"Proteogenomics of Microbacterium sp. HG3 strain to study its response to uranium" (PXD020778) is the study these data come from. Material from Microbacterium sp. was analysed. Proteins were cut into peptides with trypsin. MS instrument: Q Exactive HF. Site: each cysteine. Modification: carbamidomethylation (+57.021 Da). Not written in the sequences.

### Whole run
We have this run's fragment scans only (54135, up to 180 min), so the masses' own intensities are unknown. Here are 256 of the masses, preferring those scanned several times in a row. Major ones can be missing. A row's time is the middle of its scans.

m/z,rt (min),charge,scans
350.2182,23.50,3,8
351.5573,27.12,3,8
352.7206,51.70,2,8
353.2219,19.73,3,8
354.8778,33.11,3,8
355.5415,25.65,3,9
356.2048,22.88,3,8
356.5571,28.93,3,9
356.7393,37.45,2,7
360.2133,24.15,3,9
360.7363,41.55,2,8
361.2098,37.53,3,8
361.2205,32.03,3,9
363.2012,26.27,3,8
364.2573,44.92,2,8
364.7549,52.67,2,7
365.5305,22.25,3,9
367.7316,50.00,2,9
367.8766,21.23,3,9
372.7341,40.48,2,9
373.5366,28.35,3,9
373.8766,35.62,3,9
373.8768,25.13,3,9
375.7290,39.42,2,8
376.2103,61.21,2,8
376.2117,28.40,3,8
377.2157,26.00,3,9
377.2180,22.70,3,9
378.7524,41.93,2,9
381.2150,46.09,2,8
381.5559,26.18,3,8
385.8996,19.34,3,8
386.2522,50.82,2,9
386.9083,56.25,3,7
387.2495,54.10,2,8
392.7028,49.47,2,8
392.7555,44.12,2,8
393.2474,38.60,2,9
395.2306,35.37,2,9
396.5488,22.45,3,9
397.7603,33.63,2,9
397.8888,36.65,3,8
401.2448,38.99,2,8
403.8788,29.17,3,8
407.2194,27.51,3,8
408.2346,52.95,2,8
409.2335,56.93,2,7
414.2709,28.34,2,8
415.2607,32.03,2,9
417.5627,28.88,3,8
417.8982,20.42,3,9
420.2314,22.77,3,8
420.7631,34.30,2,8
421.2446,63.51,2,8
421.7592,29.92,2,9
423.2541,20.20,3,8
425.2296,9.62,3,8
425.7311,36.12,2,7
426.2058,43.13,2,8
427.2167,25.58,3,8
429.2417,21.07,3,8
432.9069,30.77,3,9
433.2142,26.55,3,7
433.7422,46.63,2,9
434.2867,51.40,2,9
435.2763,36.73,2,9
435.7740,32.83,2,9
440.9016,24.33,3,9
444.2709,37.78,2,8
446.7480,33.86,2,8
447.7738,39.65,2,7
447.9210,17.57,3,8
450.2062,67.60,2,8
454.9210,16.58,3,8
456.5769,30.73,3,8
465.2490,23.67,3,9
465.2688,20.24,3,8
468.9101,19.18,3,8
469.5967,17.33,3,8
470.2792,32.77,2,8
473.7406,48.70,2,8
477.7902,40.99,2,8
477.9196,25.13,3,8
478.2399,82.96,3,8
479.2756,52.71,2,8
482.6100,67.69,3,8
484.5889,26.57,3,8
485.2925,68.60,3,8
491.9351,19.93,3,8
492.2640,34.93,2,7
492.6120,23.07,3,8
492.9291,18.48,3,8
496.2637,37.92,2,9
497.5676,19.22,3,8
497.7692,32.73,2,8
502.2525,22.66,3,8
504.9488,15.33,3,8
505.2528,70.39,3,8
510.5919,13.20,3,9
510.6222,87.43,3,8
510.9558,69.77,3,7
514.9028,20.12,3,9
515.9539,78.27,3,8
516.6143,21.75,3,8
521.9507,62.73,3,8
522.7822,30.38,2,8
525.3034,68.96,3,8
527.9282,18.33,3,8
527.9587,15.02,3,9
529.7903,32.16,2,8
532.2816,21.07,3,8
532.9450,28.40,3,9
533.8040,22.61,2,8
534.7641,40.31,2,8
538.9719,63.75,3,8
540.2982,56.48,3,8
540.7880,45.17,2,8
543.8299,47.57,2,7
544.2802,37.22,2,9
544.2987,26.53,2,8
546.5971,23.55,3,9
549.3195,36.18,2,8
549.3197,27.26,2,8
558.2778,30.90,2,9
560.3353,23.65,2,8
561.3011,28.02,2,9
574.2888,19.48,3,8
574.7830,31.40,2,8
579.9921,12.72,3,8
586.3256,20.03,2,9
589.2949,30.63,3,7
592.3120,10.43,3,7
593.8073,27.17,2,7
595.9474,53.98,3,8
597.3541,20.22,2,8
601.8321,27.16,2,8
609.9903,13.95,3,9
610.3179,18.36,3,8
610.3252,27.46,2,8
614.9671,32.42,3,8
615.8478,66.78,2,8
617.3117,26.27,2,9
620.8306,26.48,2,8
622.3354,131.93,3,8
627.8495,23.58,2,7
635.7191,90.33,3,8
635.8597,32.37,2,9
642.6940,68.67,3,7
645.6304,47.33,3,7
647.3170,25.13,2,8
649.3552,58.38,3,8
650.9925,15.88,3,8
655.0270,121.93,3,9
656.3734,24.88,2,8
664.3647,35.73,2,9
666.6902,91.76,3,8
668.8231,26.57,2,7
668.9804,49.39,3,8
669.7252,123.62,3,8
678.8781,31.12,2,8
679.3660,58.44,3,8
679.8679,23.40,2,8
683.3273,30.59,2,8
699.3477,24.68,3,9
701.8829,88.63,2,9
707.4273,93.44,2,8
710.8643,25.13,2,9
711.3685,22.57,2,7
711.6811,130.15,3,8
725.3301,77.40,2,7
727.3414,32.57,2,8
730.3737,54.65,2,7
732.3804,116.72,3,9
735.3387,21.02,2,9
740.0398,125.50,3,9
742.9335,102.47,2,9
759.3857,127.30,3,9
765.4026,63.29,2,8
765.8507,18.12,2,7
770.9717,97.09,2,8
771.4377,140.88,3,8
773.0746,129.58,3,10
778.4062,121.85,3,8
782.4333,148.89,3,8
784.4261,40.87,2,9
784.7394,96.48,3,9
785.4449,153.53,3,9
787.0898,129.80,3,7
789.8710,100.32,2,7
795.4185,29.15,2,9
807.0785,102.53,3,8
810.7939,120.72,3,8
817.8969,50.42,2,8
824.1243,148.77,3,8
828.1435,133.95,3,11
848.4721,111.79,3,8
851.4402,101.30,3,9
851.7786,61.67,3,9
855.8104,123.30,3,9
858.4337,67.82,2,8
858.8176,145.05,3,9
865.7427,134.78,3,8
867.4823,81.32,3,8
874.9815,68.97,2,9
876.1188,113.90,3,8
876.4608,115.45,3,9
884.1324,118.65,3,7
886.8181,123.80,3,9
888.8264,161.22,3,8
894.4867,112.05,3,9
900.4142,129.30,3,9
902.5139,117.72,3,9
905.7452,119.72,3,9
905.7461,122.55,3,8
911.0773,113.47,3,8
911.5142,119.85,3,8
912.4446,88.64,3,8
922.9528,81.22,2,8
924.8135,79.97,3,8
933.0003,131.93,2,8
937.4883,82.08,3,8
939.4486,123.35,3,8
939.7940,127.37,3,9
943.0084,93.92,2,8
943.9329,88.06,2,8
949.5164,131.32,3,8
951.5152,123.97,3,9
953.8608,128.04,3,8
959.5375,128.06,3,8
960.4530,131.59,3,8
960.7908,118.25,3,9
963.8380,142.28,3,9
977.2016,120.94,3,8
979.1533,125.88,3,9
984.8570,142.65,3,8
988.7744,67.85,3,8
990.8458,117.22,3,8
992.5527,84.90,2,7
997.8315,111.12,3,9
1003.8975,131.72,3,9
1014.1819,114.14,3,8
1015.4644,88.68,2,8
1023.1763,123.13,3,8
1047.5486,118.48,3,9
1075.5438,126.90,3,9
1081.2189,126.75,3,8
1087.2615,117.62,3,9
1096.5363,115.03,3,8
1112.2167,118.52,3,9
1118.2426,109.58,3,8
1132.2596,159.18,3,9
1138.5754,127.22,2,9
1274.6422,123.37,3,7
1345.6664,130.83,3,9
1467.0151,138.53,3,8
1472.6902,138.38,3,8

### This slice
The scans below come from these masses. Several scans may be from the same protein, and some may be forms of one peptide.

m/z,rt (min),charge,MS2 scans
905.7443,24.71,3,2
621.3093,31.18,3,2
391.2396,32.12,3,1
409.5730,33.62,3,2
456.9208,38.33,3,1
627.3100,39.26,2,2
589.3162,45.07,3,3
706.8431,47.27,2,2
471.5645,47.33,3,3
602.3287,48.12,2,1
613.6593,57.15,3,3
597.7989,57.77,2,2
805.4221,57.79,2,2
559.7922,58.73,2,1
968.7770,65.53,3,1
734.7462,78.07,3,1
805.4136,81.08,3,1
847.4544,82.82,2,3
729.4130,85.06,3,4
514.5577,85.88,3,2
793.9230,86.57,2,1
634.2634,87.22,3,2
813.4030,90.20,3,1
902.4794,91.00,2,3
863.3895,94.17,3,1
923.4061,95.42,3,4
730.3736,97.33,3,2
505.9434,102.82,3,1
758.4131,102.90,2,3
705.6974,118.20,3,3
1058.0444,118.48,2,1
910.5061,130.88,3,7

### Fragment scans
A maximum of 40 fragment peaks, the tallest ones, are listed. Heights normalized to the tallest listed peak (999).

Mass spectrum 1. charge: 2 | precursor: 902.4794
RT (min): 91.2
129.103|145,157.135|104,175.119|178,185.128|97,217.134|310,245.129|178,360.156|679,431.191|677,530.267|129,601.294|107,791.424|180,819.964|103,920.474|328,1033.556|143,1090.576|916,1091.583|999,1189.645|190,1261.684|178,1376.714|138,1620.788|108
Sequence: ALPFDAVGIEAETTTLR 90%
Annotation: 175.119 [y1]; 791.424 [y7]; 920.474 [y8]; 1033.556 [y9]; 1090.576 [y10]; 1189.645 [y11]; 185.128 [b2]; 157.135 [a2]; 360.156 [internal-PFD]; 431.191 [internal-PFDA]; 1091.583 [y10 isotope]

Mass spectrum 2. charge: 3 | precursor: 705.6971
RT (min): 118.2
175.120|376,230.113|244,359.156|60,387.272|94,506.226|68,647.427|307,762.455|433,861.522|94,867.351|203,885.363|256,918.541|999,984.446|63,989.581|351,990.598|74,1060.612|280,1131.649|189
Sequence: TQEFYDTVAAAGVDLFVIR 99%
Source protein: GuaB3 family IMP dehydrogenase-related protein (NMQ05_05310, A0ACD4BCW0, Microbacterium maritypicum)
Annotation: 175.120 [y1]; 387.272 [y3]; 647.427 [y5]; 762.455 [y6]; 861.522 [y7]; 918.541 [y8]; 989.581 [y9]; 1060.612 [y10]; 1131.649 [y11]; 230.113 [b2]; 359.156 [b3]; 506.226 [b4]; 885.363 [b7]; 984.446 [b8]; 867.351 [b7-H2O]

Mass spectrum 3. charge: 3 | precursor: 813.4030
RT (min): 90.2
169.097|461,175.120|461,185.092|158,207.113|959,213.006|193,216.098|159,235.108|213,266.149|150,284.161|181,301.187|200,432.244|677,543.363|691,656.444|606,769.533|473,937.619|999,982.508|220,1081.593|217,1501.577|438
Sequence: SFESNPHAADDGSADPALLAALLR 90%
Annotation: 175.120 [y1]; 543.363 [y5]; 656.444 [y6]; 769.533 [y7]; 937.619 [y9]; 235.108 [b2]; 1501.577 [b15]; 207.113 [a2]; 169.097 [internal-PA]; 216.098 [internal-GSA]

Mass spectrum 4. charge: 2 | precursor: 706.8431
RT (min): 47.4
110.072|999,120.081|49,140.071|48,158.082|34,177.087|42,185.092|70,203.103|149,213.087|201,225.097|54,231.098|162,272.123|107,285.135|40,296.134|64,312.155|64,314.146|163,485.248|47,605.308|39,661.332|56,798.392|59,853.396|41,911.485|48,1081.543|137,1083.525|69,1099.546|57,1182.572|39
Sequence: ETVGDLHTVFHSA 99%
Annotation: 177.087 [y2]; 314.146 [y3]; 661.332 [y6]; 798.392 [y7]; 1083.525 [y10]; 231.098 [b2]; 1099.546 [b10]; 296.134 [y3-H2O]; 213.087 [b2-H2O]; 312.155 [b3-H2O]; 1081.543 [b10-H2O]; 203.103 [a2]; 225.097 [internal-HS]; 272.123 [internal-VGD]; 285.135 [internal-FH]; 485.248 [internal-HTVF]; 110.072 [imm. H]; 120.081 [imm. F]

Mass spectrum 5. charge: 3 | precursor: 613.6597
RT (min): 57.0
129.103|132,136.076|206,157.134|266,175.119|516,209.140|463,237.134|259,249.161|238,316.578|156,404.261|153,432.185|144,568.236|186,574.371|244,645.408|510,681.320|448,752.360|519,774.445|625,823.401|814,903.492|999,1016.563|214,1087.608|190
Sequence: HVSDELAAIEEAGLTKR 99%
Annotation: 175.119 [y1]; 404.261 [y3]; 574.371 [y5]; 645.408 [y6]; 774.445 [y7]; 903.492 [y8]; 1016.563 [y9]; 1087.608 [y10]; 237.134 [b2]; 568.236 [b5]; 681.320 [b6]; 752.360 [b7]; 823.401 [b8]; 209.140 [a2]

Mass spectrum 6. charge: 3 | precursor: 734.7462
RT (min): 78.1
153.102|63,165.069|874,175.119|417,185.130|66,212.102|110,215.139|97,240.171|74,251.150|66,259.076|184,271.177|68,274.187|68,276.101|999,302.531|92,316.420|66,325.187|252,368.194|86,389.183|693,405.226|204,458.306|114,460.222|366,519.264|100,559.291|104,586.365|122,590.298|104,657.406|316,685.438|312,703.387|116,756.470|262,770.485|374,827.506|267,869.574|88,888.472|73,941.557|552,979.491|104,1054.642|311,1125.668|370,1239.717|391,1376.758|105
Sequence: M[Oxidation]QLAVPGIHNAINAAGAVAVLR 99%
Annotation: 175.119 [y1]; 458.306 [y4]; 685.438 [y7]; 756.470 [y8]; 827.506 [y9]; 941.557 [y10]; 1054.642 [y11]; 1125.668 [y12]; 1239.717 [y13]; 1376.758 [y14]; 276.101 [b2]; 389.183 [b3]; 460.222 [b4]; 559.291 [b5]; 271.177 [y2-NH3]; 212.102 [b2-CH4SO]; 259.076 [b2-NH3]; 325.187 [b3-CH4SO]; 185.130 [internal-LA]; 251.150 [internal-IH]; 405.226 [internal-PGIH]; 519.264 [internal-PGIHN]

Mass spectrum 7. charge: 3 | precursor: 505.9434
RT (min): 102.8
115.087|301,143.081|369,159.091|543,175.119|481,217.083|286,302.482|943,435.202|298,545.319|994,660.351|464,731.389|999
Sequence: AAVDTTLLADWIAR 90%
Annotation: 175.119 [y1]; 545.319 [y4]; 660.351 [y5]; 731.389 [y6]; 143.081 [b2]; 115.087 [a2]; 217.083 [internal-DT]; 159.091 [imm. W]

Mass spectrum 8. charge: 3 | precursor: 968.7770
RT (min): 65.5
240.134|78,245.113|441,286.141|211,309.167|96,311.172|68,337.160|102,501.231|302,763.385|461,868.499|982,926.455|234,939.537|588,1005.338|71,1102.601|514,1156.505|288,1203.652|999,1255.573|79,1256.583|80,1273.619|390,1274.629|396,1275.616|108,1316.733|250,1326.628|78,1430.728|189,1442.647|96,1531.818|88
Sequence: unidentified

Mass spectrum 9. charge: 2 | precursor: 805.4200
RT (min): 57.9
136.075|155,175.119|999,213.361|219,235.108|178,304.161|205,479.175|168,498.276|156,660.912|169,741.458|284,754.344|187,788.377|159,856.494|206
Sequence: RAYTFDDIAVVPSR 60%; else other 40%
Source protein: GuaB3 family IMP dehydrogenase-related protein (NMQ05_05310, A0ACD4BCW0, Microbacterium maritypicum), if the peptide is right
Annotation: 175.119 [y1]; 741.458 [y7]; 856.494 [y8]; 754.344 [b6]; 235.108 [internal-AY]; 479.175 [internal-TFDD]; 136.075 [imm. Y]

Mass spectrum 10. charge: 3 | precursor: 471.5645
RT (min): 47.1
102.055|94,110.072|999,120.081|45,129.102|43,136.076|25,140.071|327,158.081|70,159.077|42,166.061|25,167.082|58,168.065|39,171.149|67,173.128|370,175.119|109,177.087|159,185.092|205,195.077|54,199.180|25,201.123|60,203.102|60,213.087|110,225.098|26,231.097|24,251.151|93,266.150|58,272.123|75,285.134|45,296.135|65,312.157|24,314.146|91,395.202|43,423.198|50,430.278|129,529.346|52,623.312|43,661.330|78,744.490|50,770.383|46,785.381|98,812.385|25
Same neutral mass as scan 4, in a different charge state and at about the same time. Shared peaks include that scan's b2, y2, y3 and y6.
Sequence: ETVGDLHTVFHSA 90%
Annotation: 177.087 [y2]; 314.146 [y3]; 661.330 [y6]; 231.097 [b2]; 159.077 [y2-H2O]; 296.135 [y3-H2O]; 213.087 [b2-H2O]; 312.157 [b3-H2O]; 102.055 [a1]; 203.102 [a2]; 173.128 [internal-TV-CO]; 201.123 [internal-TV]; 225.098 [internal-HS]; 251.151 [internal-LH]; 272.123 [internal-VGD]; 285.134 [internal-FH]; 423.198 [internal-GDLH]; 110.072 [imm. H]; 120.081 [imm. F]

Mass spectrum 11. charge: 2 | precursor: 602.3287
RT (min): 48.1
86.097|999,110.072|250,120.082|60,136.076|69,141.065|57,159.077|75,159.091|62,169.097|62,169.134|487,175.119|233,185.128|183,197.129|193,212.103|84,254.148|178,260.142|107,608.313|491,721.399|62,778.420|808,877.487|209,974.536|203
Sequence: ASAPVGIGGFATR 99%
Source protein: Glycogen debranching protein GlgX (glgX, A0ACD4B1J9, Microbacterium maritypicum)
Annotation: 175.119 [y1]; 608.313 [y6]; 721.399 [y7]; 778.420 [y8]; 877.487 [y9]; 974.536 [y10]; 159.077 [b2]; 141.065 [b2-H2O]; 212.103 [b3-H2O]; 169.097 [internal-AP]; 169.134 [internal-PV-CO]; 197.129 [internal-PV]; 254.148 [internal-PVG]; 86.097 [imm. L/I]; 120.082 [imm. F]

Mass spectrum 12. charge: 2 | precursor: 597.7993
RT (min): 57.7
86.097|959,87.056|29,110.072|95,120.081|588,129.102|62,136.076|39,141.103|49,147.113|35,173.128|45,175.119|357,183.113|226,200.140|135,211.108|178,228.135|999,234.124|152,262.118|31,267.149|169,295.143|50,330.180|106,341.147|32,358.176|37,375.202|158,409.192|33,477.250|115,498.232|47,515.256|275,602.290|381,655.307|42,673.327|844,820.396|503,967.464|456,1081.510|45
Sequence: LNFFASPQDR 99%
Annotation: 175.119 [y1]; 515.256 [y4]; 602.290 [y5]; 673.327 [y6]; 820.396 [y7]; 967.464 [y8]; 1081.510 [y9]; 228.135 [b2]; 375.202 [b3]; 498.232 [y4-NH3]; 211.108 [b2-NH3]; 358.176 [b3-NH3]; 200.140 [a2]; 234.124 [internal-NF-CO]; 262.118 [internal-NF]; 267.149 [internal-FF-CO]; 295.143 [internal-FF]; 341.147 [internal-PQD]; 86.097 [imm. L/I]; 87.056 [imm. N]; 120.081 [imm. F]

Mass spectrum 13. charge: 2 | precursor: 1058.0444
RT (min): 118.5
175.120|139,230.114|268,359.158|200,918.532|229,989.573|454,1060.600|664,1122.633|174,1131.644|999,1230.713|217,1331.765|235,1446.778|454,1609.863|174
The same neutral mass as scan 2, at another charge and at about the same time. The peaks in common include scan 2's b2, b3, y1, y8, y9, y10 and y11.
Sequence: TQEFYDTVAAAGVDLFVIR 99%
Source protein: GuaB3 family IMP dehydrogenase-related protein (NMQ05_05310, A0ACD4BCW0, Microbacterium maritypicum)
Annotation: 175.120 [y1]; 918.532 [y8]; 989.573 [y9]; 1060.600 [y10]; 1131.644 [y11]; 1230.713 [y12]; 1331.765 [y13]; 1446.778 [y14]; 1609.863 [y15]; 230.114 [b2]; 359.158 [b3]

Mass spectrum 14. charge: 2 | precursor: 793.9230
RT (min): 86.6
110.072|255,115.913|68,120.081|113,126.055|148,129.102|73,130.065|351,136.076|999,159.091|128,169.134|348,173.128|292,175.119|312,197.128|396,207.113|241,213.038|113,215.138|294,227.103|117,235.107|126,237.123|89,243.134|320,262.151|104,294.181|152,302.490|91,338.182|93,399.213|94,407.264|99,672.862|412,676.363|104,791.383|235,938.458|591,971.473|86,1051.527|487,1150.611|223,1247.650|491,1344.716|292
Sequence: LEPPVIFDTELASR 99%
Source protein: HRDC domain-containing protein (PWF71_07785, A0AAJ5VE20, Microbacterium maritypicum)
Annotation: 175.119 [y1]; 262.151 [y2]; 676.363 [y6]; 791.383 [y7]; 938.458 [y8]; 1150.611 [y10]; 1344.716 [y12]; 672.862 [y12++]; 243.134 [b2]; 215.138 [a2]; 169.134 [internal-PV-CO]; 197.128 [internal-PV]; 227.103 [internal-EP]; 294.181 [internal-PPV]; 407.264 [internal-PPVI]; 120.081 [imm. F]

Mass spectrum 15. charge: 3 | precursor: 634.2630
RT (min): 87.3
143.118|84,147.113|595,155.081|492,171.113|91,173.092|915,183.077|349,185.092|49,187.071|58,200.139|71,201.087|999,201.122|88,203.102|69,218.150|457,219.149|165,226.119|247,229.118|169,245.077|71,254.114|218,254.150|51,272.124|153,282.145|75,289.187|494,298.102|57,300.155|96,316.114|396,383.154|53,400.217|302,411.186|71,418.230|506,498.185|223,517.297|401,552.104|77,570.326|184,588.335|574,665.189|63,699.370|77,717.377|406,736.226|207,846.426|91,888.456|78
Sequence: not identified

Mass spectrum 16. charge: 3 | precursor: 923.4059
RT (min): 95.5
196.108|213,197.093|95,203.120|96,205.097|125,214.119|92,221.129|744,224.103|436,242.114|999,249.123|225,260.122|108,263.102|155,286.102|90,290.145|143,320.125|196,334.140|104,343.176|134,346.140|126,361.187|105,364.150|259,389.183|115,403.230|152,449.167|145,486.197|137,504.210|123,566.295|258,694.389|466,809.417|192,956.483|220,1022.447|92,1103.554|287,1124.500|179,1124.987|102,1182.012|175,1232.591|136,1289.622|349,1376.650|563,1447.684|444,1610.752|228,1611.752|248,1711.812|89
Sequence: GTTFDGFEDSTYASGEFFDKYIDR 99%
Annotation: 290.145 [y2]; 403.230 [y3]; 566.295 [y4]; 694.389 [y5]; 809.417 [y6]; 956.483 [y7]; 1103.554 [y8]; 1232.591 [y9]; 1289.622 [y10]; 1376.650 [y11]; 1447.684 [y12]; 1610.752 [y13]; 1711.812 [y14]; 260.122 [b3]; 242.114 [b3-H2O]; 389.183 [b4-H2O]; 504.210 [b5-H2O]; 205.097 [internal-GF]; 221.129 [internal-TF-CO]; 249.123 [internal-TF]; 263.102 [internal-FD]; 320.125 [internal-FDG]; 334.140 [internal-GFE]; 346.140 [internal-TFD-H2O]; 364.150 [internal-TFD]; 449.167 [internal-DGFE]; 1611.752 [y13 isotope]

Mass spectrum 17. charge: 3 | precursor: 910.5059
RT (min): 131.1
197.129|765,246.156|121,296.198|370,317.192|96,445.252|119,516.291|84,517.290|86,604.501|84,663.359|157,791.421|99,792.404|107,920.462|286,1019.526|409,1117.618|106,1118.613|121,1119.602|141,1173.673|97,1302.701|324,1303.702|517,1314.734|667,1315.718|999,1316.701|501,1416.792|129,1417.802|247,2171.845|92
Sequence: ADLPVAHALTLAEIPVVVEQFAQAAR 99%
Annotation: 246.156 [y2]; 317.192 [y3]; 445.252 [y4]; 516.291 [y5]; 663.359 [y6]; 791.421 [y7]; 920.462 [y8]; 1019.526 [y9]; 1118.613 [y10]; 1314.734 [y12]; 1117.618 [y21++]; 1173.673 [b12]; 1302.701 [b13]; 296.198 [internal-PVV]; 1303.702 [b13 isotope]

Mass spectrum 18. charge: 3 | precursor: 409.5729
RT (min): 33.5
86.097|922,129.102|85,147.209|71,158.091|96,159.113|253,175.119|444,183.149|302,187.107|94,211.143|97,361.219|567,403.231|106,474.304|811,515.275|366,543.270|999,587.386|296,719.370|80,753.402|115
Sequence: MRPSAPLLSVR 99%
Annotation: 175.119 [y1]; 361.219 [y3]; 474.304 [y4]; 587.386 [y5]; 543.270 [b5]; 753.402 [b7]; 158.091 [y1-NH3]; 515.275 [a5]; 159.113 [internal-SV-CO]; 183.149 [internal-PL-CO]; 187.107 [internal-SV]; 211.143 [internal-PL]; 86.097 [imm. L/I]

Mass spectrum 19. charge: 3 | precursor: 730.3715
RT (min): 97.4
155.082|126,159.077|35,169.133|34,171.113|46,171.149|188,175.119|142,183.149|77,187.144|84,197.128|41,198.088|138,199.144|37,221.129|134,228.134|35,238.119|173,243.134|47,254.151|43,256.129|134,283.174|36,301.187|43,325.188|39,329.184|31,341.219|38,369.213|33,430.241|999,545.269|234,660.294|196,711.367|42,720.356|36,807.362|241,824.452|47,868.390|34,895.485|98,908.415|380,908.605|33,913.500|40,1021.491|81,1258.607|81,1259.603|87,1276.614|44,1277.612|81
Sequence: GTGLEGTILAPGTLTFDDPTGR 90%
Annotation: 175.119 [y1]; 430.241 [y4]; 545.269 [y5]; 660.294 [y6]; 807.362 [y7]; 908.415 [y8]; 1021.491 [y9]; 1276.614 [y12]; 159.077 [b2]; 329.184 [b4]; 913.500 [b10]; 1258.607 [y12-H2O]; 1259.603 [y12-NH3]; 198.088 [b3-H2O]; 711.367 [b8-H2O]; 824.452 [b9-H2O]; 895.485 [b10-H2O]; 301.187 [a4]; 155.082 [internal-PG]; 171.113 [internal-GL]; 238.119 [internal-PGT-H2O]; 243.134 [internal-LE]; 256.129 [internal-PGT]; 369.213 [internal-PGTL]

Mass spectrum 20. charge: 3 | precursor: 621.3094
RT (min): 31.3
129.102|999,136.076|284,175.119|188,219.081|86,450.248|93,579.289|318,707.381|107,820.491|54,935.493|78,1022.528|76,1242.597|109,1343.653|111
Sequence: KSMATTGYSDLKEFQR 99%
Source protein: GuaB3 family IMP dehydrogenase-related protein (NMQ05_05310, A0ACD4BCW0, Microbacterium maritypicum)
Annotation: 175.119 [y1]; 450.248 [y3]; 579.289 [y4]; 707.381 [y5]; 935.493 [y7]; 1022.528 [y8]; 1242.597 [y10]; 1343.653 [y11]; 219.081 [internal-SM]; 136.076 [imm. Y]

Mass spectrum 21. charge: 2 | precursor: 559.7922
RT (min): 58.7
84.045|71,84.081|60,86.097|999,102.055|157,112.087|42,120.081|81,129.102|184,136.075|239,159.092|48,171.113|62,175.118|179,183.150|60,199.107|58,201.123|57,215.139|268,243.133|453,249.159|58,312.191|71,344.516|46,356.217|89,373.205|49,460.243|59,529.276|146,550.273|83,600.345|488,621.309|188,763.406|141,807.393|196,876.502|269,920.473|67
Sequence: TPLWAGGGGFR 99%
Annotation: 175.118 [y1]; 550.273 [y6]; 621.309 [y7]; 807.393 [y8]; 920.473 [y9]; 199.107 [b2]; 312.191 [b3]; 171.113 [a2]; 86.097 [imm. L/I]; 112.087 [imm. R-NH3]; 120.081 [imm. F]; 159.092 [imm. W]

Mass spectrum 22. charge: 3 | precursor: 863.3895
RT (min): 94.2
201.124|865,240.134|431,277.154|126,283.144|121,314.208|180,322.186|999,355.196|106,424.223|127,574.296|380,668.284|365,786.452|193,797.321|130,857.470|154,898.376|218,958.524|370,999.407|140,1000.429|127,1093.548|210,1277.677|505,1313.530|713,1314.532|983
Sequence: TVLYFYPAAM[Oxidation]TPGCTTEACDFR selected as M+1 90%
Annotation: 322.186 [y2]; 668.284 [y5]; 797.321 [y6]; 898.376 [y7]; 999.407 [y8]; 1313.530 [y11]; 201.124 [b2]; 314.208 [b3]; 240.134 [internal-PAA]; 277.154 [internal-LY]; 424.223 [internal-LYF]; 1314.532 [y11 isotope]

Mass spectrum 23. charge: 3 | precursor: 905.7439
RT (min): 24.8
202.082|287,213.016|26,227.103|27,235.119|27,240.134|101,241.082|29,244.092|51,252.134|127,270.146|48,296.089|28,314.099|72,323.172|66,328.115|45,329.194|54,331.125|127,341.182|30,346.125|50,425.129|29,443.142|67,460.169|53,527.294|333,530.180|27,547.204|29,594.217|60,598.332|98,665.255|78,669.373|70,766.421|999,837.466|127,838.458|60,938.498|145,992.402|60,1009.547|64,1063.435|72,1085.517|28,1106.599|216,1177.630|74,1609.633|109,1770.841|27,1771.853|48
Sequence: SNEESPETAPHDEDAPATAPAAPTPGR 99%
Annotation: 329.194 [y3]; 527.294 [y5]; 598.332 [y6]; 669.373 [y7]; 766.421 [y8]; 837.466 [y9]; 938.498 [y10]; 1009.547 [y11]; 1106.599 [y12]; 1177.630 [y13]; 1770.841 [y18]; 202.082 [b2]; 331.125 [b3]; 460.169 [b4]; 547.204 [b5]; 1609.633 [b15]; 314.099 [b3-NH3]; 443.142 [b4-NH3]; 530.180 [b5-NH3]; 227.103 [internal-PE]; 235.119 [internal-PH]; 240.134 [internal-APA]; 244.092 [internal-NE]; 252.134 [internal-TAP-H2O]; 270.146 [internal-TAP]; 328.115 [internal-EES-H2O]; 341.182 [internal-APAT]; 346.125 [internal-EES]; 594.217 [internal-PHDED]; 665.255 [internal-PHDEDA]; 1771.853 [y18 isotope]

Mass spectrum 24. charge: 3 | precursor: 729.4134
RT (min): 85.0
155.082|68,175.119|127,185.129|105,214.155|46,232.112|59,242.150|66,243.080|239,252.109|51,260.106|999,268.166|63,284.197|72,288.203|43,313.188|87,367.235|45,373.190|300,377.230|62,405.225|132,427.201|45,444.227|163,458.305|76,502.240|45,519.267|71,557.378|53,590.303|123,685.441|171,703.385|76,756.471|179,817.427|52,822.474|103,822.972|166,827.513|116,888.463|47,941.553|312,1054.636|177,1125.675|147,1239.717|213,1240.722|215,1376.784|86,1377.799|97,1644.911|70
Compared with scan 6, this peptide measures about 16.00 Da lighter. Recurring here: scan 6's y7, y8, y9, y10, y11, y12, y13 and y14. Moved by the same mass: scan 6's b2 to 260.106, b3 to 373.190, b4 to 444.227.
Sequence: MQLAVPGIHNAINAAGAVAVLR 99%
Annotation: 175.119 [y1]; 288.203 [y2]; 458.305 [y4]; 557.378 [y5]; 685.441 [y7]; 756.471 [y8]; 827.513 [y9]; 941.553 [y10]; 1054.636 [y11]; 1125.675 [y12]; 1239.717 [y13]; 1376.784 [y14]; 822.474 [y17++]; 260.106 [b2]; 373.190 [b3]; 444.227 [b4]; 243.080 [b2-NH3]; 427.201 [b4-NH3]; 232.112 [a2]; 155.082 [internal-PG]; 185.129 [internal-LA]; 214.155 [internal-QL-CO]; 242.150 [internal-QL]; 252.109 [internal-HN]; 268.166 [internal-AVP]; 284.197 [internal-LAV]; 313.188 [internal-QLA]; 367.235 [internal-VPGI]; 405.225 [internal-PGIH]; 519.267 [internal-PGIHN]; 590.303 [internal-PGIHNA]; 822.972 [y17++ isotope]; 1240.722 [y13 isotope]; 1377.799 [y14 isotope]

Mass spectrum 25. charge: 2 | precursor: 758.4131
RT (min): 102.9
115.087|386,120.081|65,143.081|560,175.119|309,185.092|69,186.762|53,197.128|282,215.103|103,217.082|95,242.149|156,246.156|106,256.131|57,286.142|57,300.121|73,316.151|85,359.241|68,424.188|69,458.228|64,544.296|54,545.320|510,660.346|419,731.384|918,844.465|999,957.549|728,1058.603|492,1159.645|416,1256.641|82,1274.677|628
Same neutral mass as scan 7, in a different charge state and at about the same time. Recurring here: that scan's b2, y1, y4, y5 and y6.
Sequence: AAVDTTLLADWIAR 99%
Annotation: 175.119 [y1]; 246.156 [y2]; 359.241 [y3]; 545.320 [y4]; 660.346 [y5]; 731.384 [y6]; 844.465 [y7]; 957.549 [y8]; 1058.603 [y9]; 1159.645 [y10]; 1274.677 [y11]; 143.081 [b2]; 242.149 [b3]; 458.228 [b5]; 115.087 [a2]; 215.103 [internal-VD]; 217.082 [internal-DT]; 286.142 [internal-AVD]; 316.151 [internal-VDT]

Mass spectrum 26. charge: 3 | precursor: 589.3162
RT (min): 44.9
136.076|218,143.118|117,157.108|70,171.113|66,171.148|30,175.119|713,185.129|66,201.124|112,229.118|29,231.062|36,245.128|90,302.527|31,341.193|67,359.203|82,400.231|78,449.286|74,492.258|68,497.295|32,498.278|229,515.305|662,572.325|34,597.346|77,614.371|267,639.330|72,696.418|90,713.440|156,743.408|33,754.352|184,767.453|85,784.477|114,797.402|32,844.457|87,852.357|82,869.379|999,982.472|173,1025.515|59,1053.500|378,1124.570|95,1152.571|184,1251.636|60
Sequence: RAYTFDDIAVVPSRR 99%
Source protein: GuaB3 family IMP dehydrogenase-related protein (NMQ05_05310, A0ACD4BCW0, Microbacterium maritypicum)
Annotation: 175.119 [y1]; 515.305 [y4]; 614.371 [y5]; 713.440 [y6]; 784.477 [y7]; 449.286 [y8++]; 492.258 [b4]; 639.330 [b5]; 754.352 [b6]; 869.379 [b7]; 982.472 [b8]; 1053.500 [b9]; 1152.571 [b10]; 1251.636 [b11]; 157.108 [y1-H2O]; 497.295 [y4-H2O]; 498.278 [y4-NH3]; 597.346 [y5-NH3]; 696.418 [y6-NH3]; 767.453 [y7-NH3]; 852.357 [b7-NH3]; 1124.570 [a10]; 143.118 [internal-AV-CO]; 171.113 [internal-AV]; 185.129 [internal-IA]; 201.124 [internal-DI-CO]; 229.118 [internal-DI]; 231.062 [internal-DD]; 341.193 [internal-PSR]; 136.076 [imm. Y]

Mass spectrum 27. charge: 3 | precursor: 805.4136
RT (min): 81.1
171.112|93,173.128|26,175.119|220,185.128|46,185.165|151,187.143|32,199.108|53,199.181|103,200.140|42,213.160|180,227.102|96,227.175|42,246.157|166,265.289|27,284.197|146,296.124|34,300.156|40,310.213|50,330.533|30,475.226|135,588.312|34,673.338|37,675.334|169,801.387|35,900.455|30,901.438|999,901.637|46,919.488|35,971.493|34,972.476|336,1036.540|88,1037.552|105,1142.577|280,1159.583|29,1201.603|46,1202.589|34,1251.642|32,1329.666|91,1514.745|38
Sequence: TKADAWQVASTLGIAPESLGQDR 99%
Annotation: 175.119 [y1]; 475.226 [y4]; 588.312 [y5]; 675.334 [y6]; 901.438 [y8]; 972.476 [y9]; 1142.577 [y11]; 673.338 [b6]; 801.387 [b7]; 900.455 [b8]; 971.493 [b9]; 1159.583 [b11]; 1329.666 [b13]; 171.112 [internal-VA]; 185.128 [internal-IA]; 199.108 [internal-PE-CO]; 200.140 [internal-KA]; 227.102 [internal-PE]; 284.197 [internal-LGI]

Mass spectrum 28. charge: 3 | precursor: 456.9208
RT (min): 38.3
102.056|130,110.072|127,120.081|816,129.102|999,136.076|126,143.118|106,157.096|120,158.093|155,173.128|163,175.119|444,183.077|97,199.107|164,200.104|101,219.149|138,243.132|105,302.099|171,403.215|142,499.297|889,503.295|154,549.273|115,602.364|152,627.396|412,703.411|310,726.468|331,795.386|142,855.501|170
Sequence: VGDELEVKGPLGR 99%
Annotation: 175.119 [y1]; 499.297 [y5]; 627.396 [y6]; 726.468 [y7]; 855.501 [y8]; 157.096 [b2]; 158.093 [y1-NH3]; 129.102 [a2]; 243.132 [internal-EL]; 302.099 [internal-GDE]; 102.056 [imm. E]

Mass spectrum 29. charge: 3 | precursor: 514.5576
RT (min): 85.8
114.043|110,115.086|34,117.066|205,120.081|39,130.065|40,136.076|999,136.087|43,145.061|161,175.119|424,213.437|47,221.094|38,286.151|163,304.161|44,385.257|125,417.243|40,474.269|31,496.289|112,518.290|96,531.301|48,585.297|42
Sequence: no reliable match

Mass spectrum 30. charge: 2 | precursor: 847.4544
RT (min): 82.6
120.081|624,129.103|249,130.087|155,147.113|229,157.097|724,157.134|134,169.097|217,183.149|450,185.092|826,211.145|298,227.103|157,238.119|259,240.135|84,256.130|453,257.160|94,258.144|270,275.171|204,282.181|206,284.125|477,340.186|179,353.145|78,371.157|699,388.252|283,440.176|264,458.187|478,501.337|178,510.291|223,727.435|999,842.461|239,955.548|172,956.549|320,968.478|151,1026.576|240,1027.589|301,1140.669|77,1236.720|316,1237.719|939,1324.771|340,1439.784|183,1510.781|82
Sequence: SPADSPLALDPELLQK 99%
Annotation: 147.113 [y1]; 275.171 [y2]; 388.252 [y3]; 501.337 [y4]; 727.435 [y6]; 842.461 [y7]; 955.548 [y8]; 1026.576 [y9]; 1236.720 [y11]; 185.092 [b2]; 256.130 [b3]; 371.157 [b4]; 458.187 [b5]; 129.103 [y1-H2O]; 130.087 [y1-NH3]; 257.160 [y2-H2O]; 258.144 [y2-NH3]; 238.119 [b3-H2O]; 353.145 [b4-H2O]; 440.176 [b5-H2O]; 157.097 [a2]; 169.097 [internal-PA]; 183.149 [internal-PL-CO]; 211.145 [internal-PL]; 227.103 [internal-PE]; 282.181 [internal-PLA]; 284.125 [internal-PAD]; 340.186 [internal-PEL]; 510.291 [internal-PLALD]; 1027.589 [y9 isotope]

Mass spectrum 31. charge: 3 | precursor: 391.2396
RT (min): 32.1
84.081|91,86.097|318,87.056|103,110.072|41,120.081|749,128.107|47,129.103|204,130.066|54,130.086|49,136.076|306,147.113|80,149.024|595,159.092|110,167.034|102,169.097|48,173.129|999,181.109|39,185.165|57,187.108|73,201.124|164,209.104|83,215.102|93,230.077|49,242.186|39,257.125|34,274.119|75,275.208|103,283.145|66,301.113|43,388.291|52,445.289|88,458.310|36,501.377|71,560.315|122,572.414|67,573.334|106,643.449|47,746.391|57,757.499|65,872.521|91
Sequence: SLVDNAALIKK 99%
Annotation: 147.113 [y1]; 275.208 [y2]; 388.291 [y3]; 501.377 [y4]; 572.414 [y5]; 643.449 [y6]; 757.499 [y7]; 872.521 [y8]; 201.124 [b2]; 129.103 [y1-H2O]; 130.086 [y1-NH3]; 173.129 [a2]; 257.125 [internal-NAA]; 301.113 [internal-DNA]; 84.081 [imm. K-NH3]; 86.097 [imm. L/I]; 87.056 [imm. N]

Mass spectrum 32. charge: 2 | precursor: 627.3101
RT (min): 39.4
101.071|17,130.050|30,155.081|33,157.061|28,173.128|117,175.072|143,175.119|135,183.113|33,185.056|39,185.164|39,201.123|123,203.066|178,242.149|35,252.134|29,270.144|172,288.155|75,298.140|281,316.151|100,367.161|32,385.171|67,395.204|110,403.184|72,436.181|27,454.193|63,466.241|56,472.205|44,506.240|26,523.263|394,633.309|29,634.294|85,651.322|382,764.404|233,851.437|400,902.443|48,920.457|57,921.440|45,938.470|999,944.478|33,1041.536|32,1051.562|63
Sequence: DSISSLQGAGYR 99%
Source protein: thioredoxin-dependent peroxiredoxin (bcp, A0AAJ5SGC8, Microbacterium maritypicum)
Annotation: 175.119 [y1]; 395.204 [y3]; 466.241 [y4]; 523.263 [y5]; 651.322 [y6]; 764.404 [y7]; 851.437 [y8]; 938.470 [y9]; 1051.562 [y10]; 203.066 [b2]; 316.151 [b3]; 403.184 [b4]; 506.240 [y5-NH3]; 634.294 [y6-NH3]; 920.457 [y9-H2O]; 921.440 [y9-NH3]; 185.056 [b2-H2O]; 298.140 [b3-H2O]; 385.171 [b4-H2O]; 472.205 [b5-H2O]; 175.072 [a2]; 288.155 [a3]; 173.128 [internal-SI-CO]; 183.113 [internal-SI-H2O]; 201.123 [internal-SI]; 242.149 [internal-LQ]; 101.071 [imm. Q]

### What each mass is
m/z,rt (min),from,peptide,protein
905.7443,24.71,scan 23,SNEESPETAPHDEDAPATAPAAPTPGR,-
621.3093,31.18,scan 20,KSMATTGYSDLKEFQR,GuaB3 family IMP dehydrogenase-related protein (A0ACD4BCW0)
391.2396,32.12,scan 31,SLVDNAALIKK,-
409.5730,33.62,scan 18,MRPSAPLLSVR,-
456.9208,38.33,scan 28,VGDELEVKGPLGR,-
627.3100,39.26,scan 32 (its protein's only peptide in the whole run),DSISSLQGAGYR,bcp (rests on one peptide)
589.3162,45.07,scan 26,RAYTFDDIAVVPSRR,GuaB3 family IMP dehydrogenase-related protein (A0ACD4BCW0)
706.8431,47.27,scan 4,ETVGDLHTVFHSA,-
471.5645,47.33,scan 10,ETVGDLHTVFHSA,-
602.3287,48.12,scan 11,ASAPVGIGGFATR,glgX
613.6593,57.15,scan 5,HVSDELAAIEEAGLTKR,-
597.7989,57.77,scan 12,LNFFASPQDR,-
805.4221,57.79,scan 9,RAYTFDDIAVVPSR (uncertain),"GuaB3 family IMP dehydrogenase-related protein (A0ACD4BCW0), if the peptide is right"
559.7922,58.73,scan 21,TPLWAGGGGFR,-
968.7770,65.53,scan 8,no label,-
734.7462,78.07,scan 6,M[Oxidation]QLAVPGIHNAINAAGAVAVLR,-
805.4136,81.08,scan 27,TKADAWQVASTLGIAPESLGQDR,-
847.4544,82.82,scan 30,SPADSPLALDPELLQK,-
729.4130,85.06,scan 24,MQLAVPGIHNAINAAGAVAVLR,-
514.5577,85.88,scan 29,no label,-
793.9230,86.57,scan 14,LEPPVIFDTELASR,HRDC domain-containing protein (A0AAJ5VE20)
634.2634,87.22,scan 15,no label,-
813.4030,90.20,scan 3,SFESNPHAADDGSADPALLAALLR,-
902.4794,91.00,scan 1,ALPFDAVGIEAETTTLR,-
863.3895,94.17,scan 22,TVLYFYPAAM[Oxidation]TPGCTTEACDFR selected as M+1,-
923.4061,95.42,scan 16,GTTFDGFEDSTYASGEFFDKYIDR,-
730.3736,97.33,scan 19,GTGLEGTILAPGTLTFDDPTGR,-
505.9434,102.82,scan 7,AAVDTTLLADWIAR,-
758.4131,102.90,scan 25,AAVDTTLLADWIAR,-
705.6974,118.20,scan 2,TQEFYDTVAAAGVDLFVIR,GuaB3 family IMP dehydrogenase-related protein (A0ACD4BCW0)
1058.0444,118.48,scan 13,TQEFYDTVAAAGVDLFVIR,GuaB3 family IMP dehydrogenase-related protein (A0ACD4BCW0)
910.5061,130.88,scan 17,ADLPVAHALTLAEIPVVVEQFAQAAR,-

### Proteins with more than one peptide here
- Scans 2, 13, 20 and 26: 3 peptides of GuaB3 family IMP dehydrogenase-related protein (NMQ05_05310, A0ACD4BCW0, Microbacterium maritypicum). These scans cover residues 13-27, 142-160 and 346-361 of its 371 residues. Scan 9 may belong here too.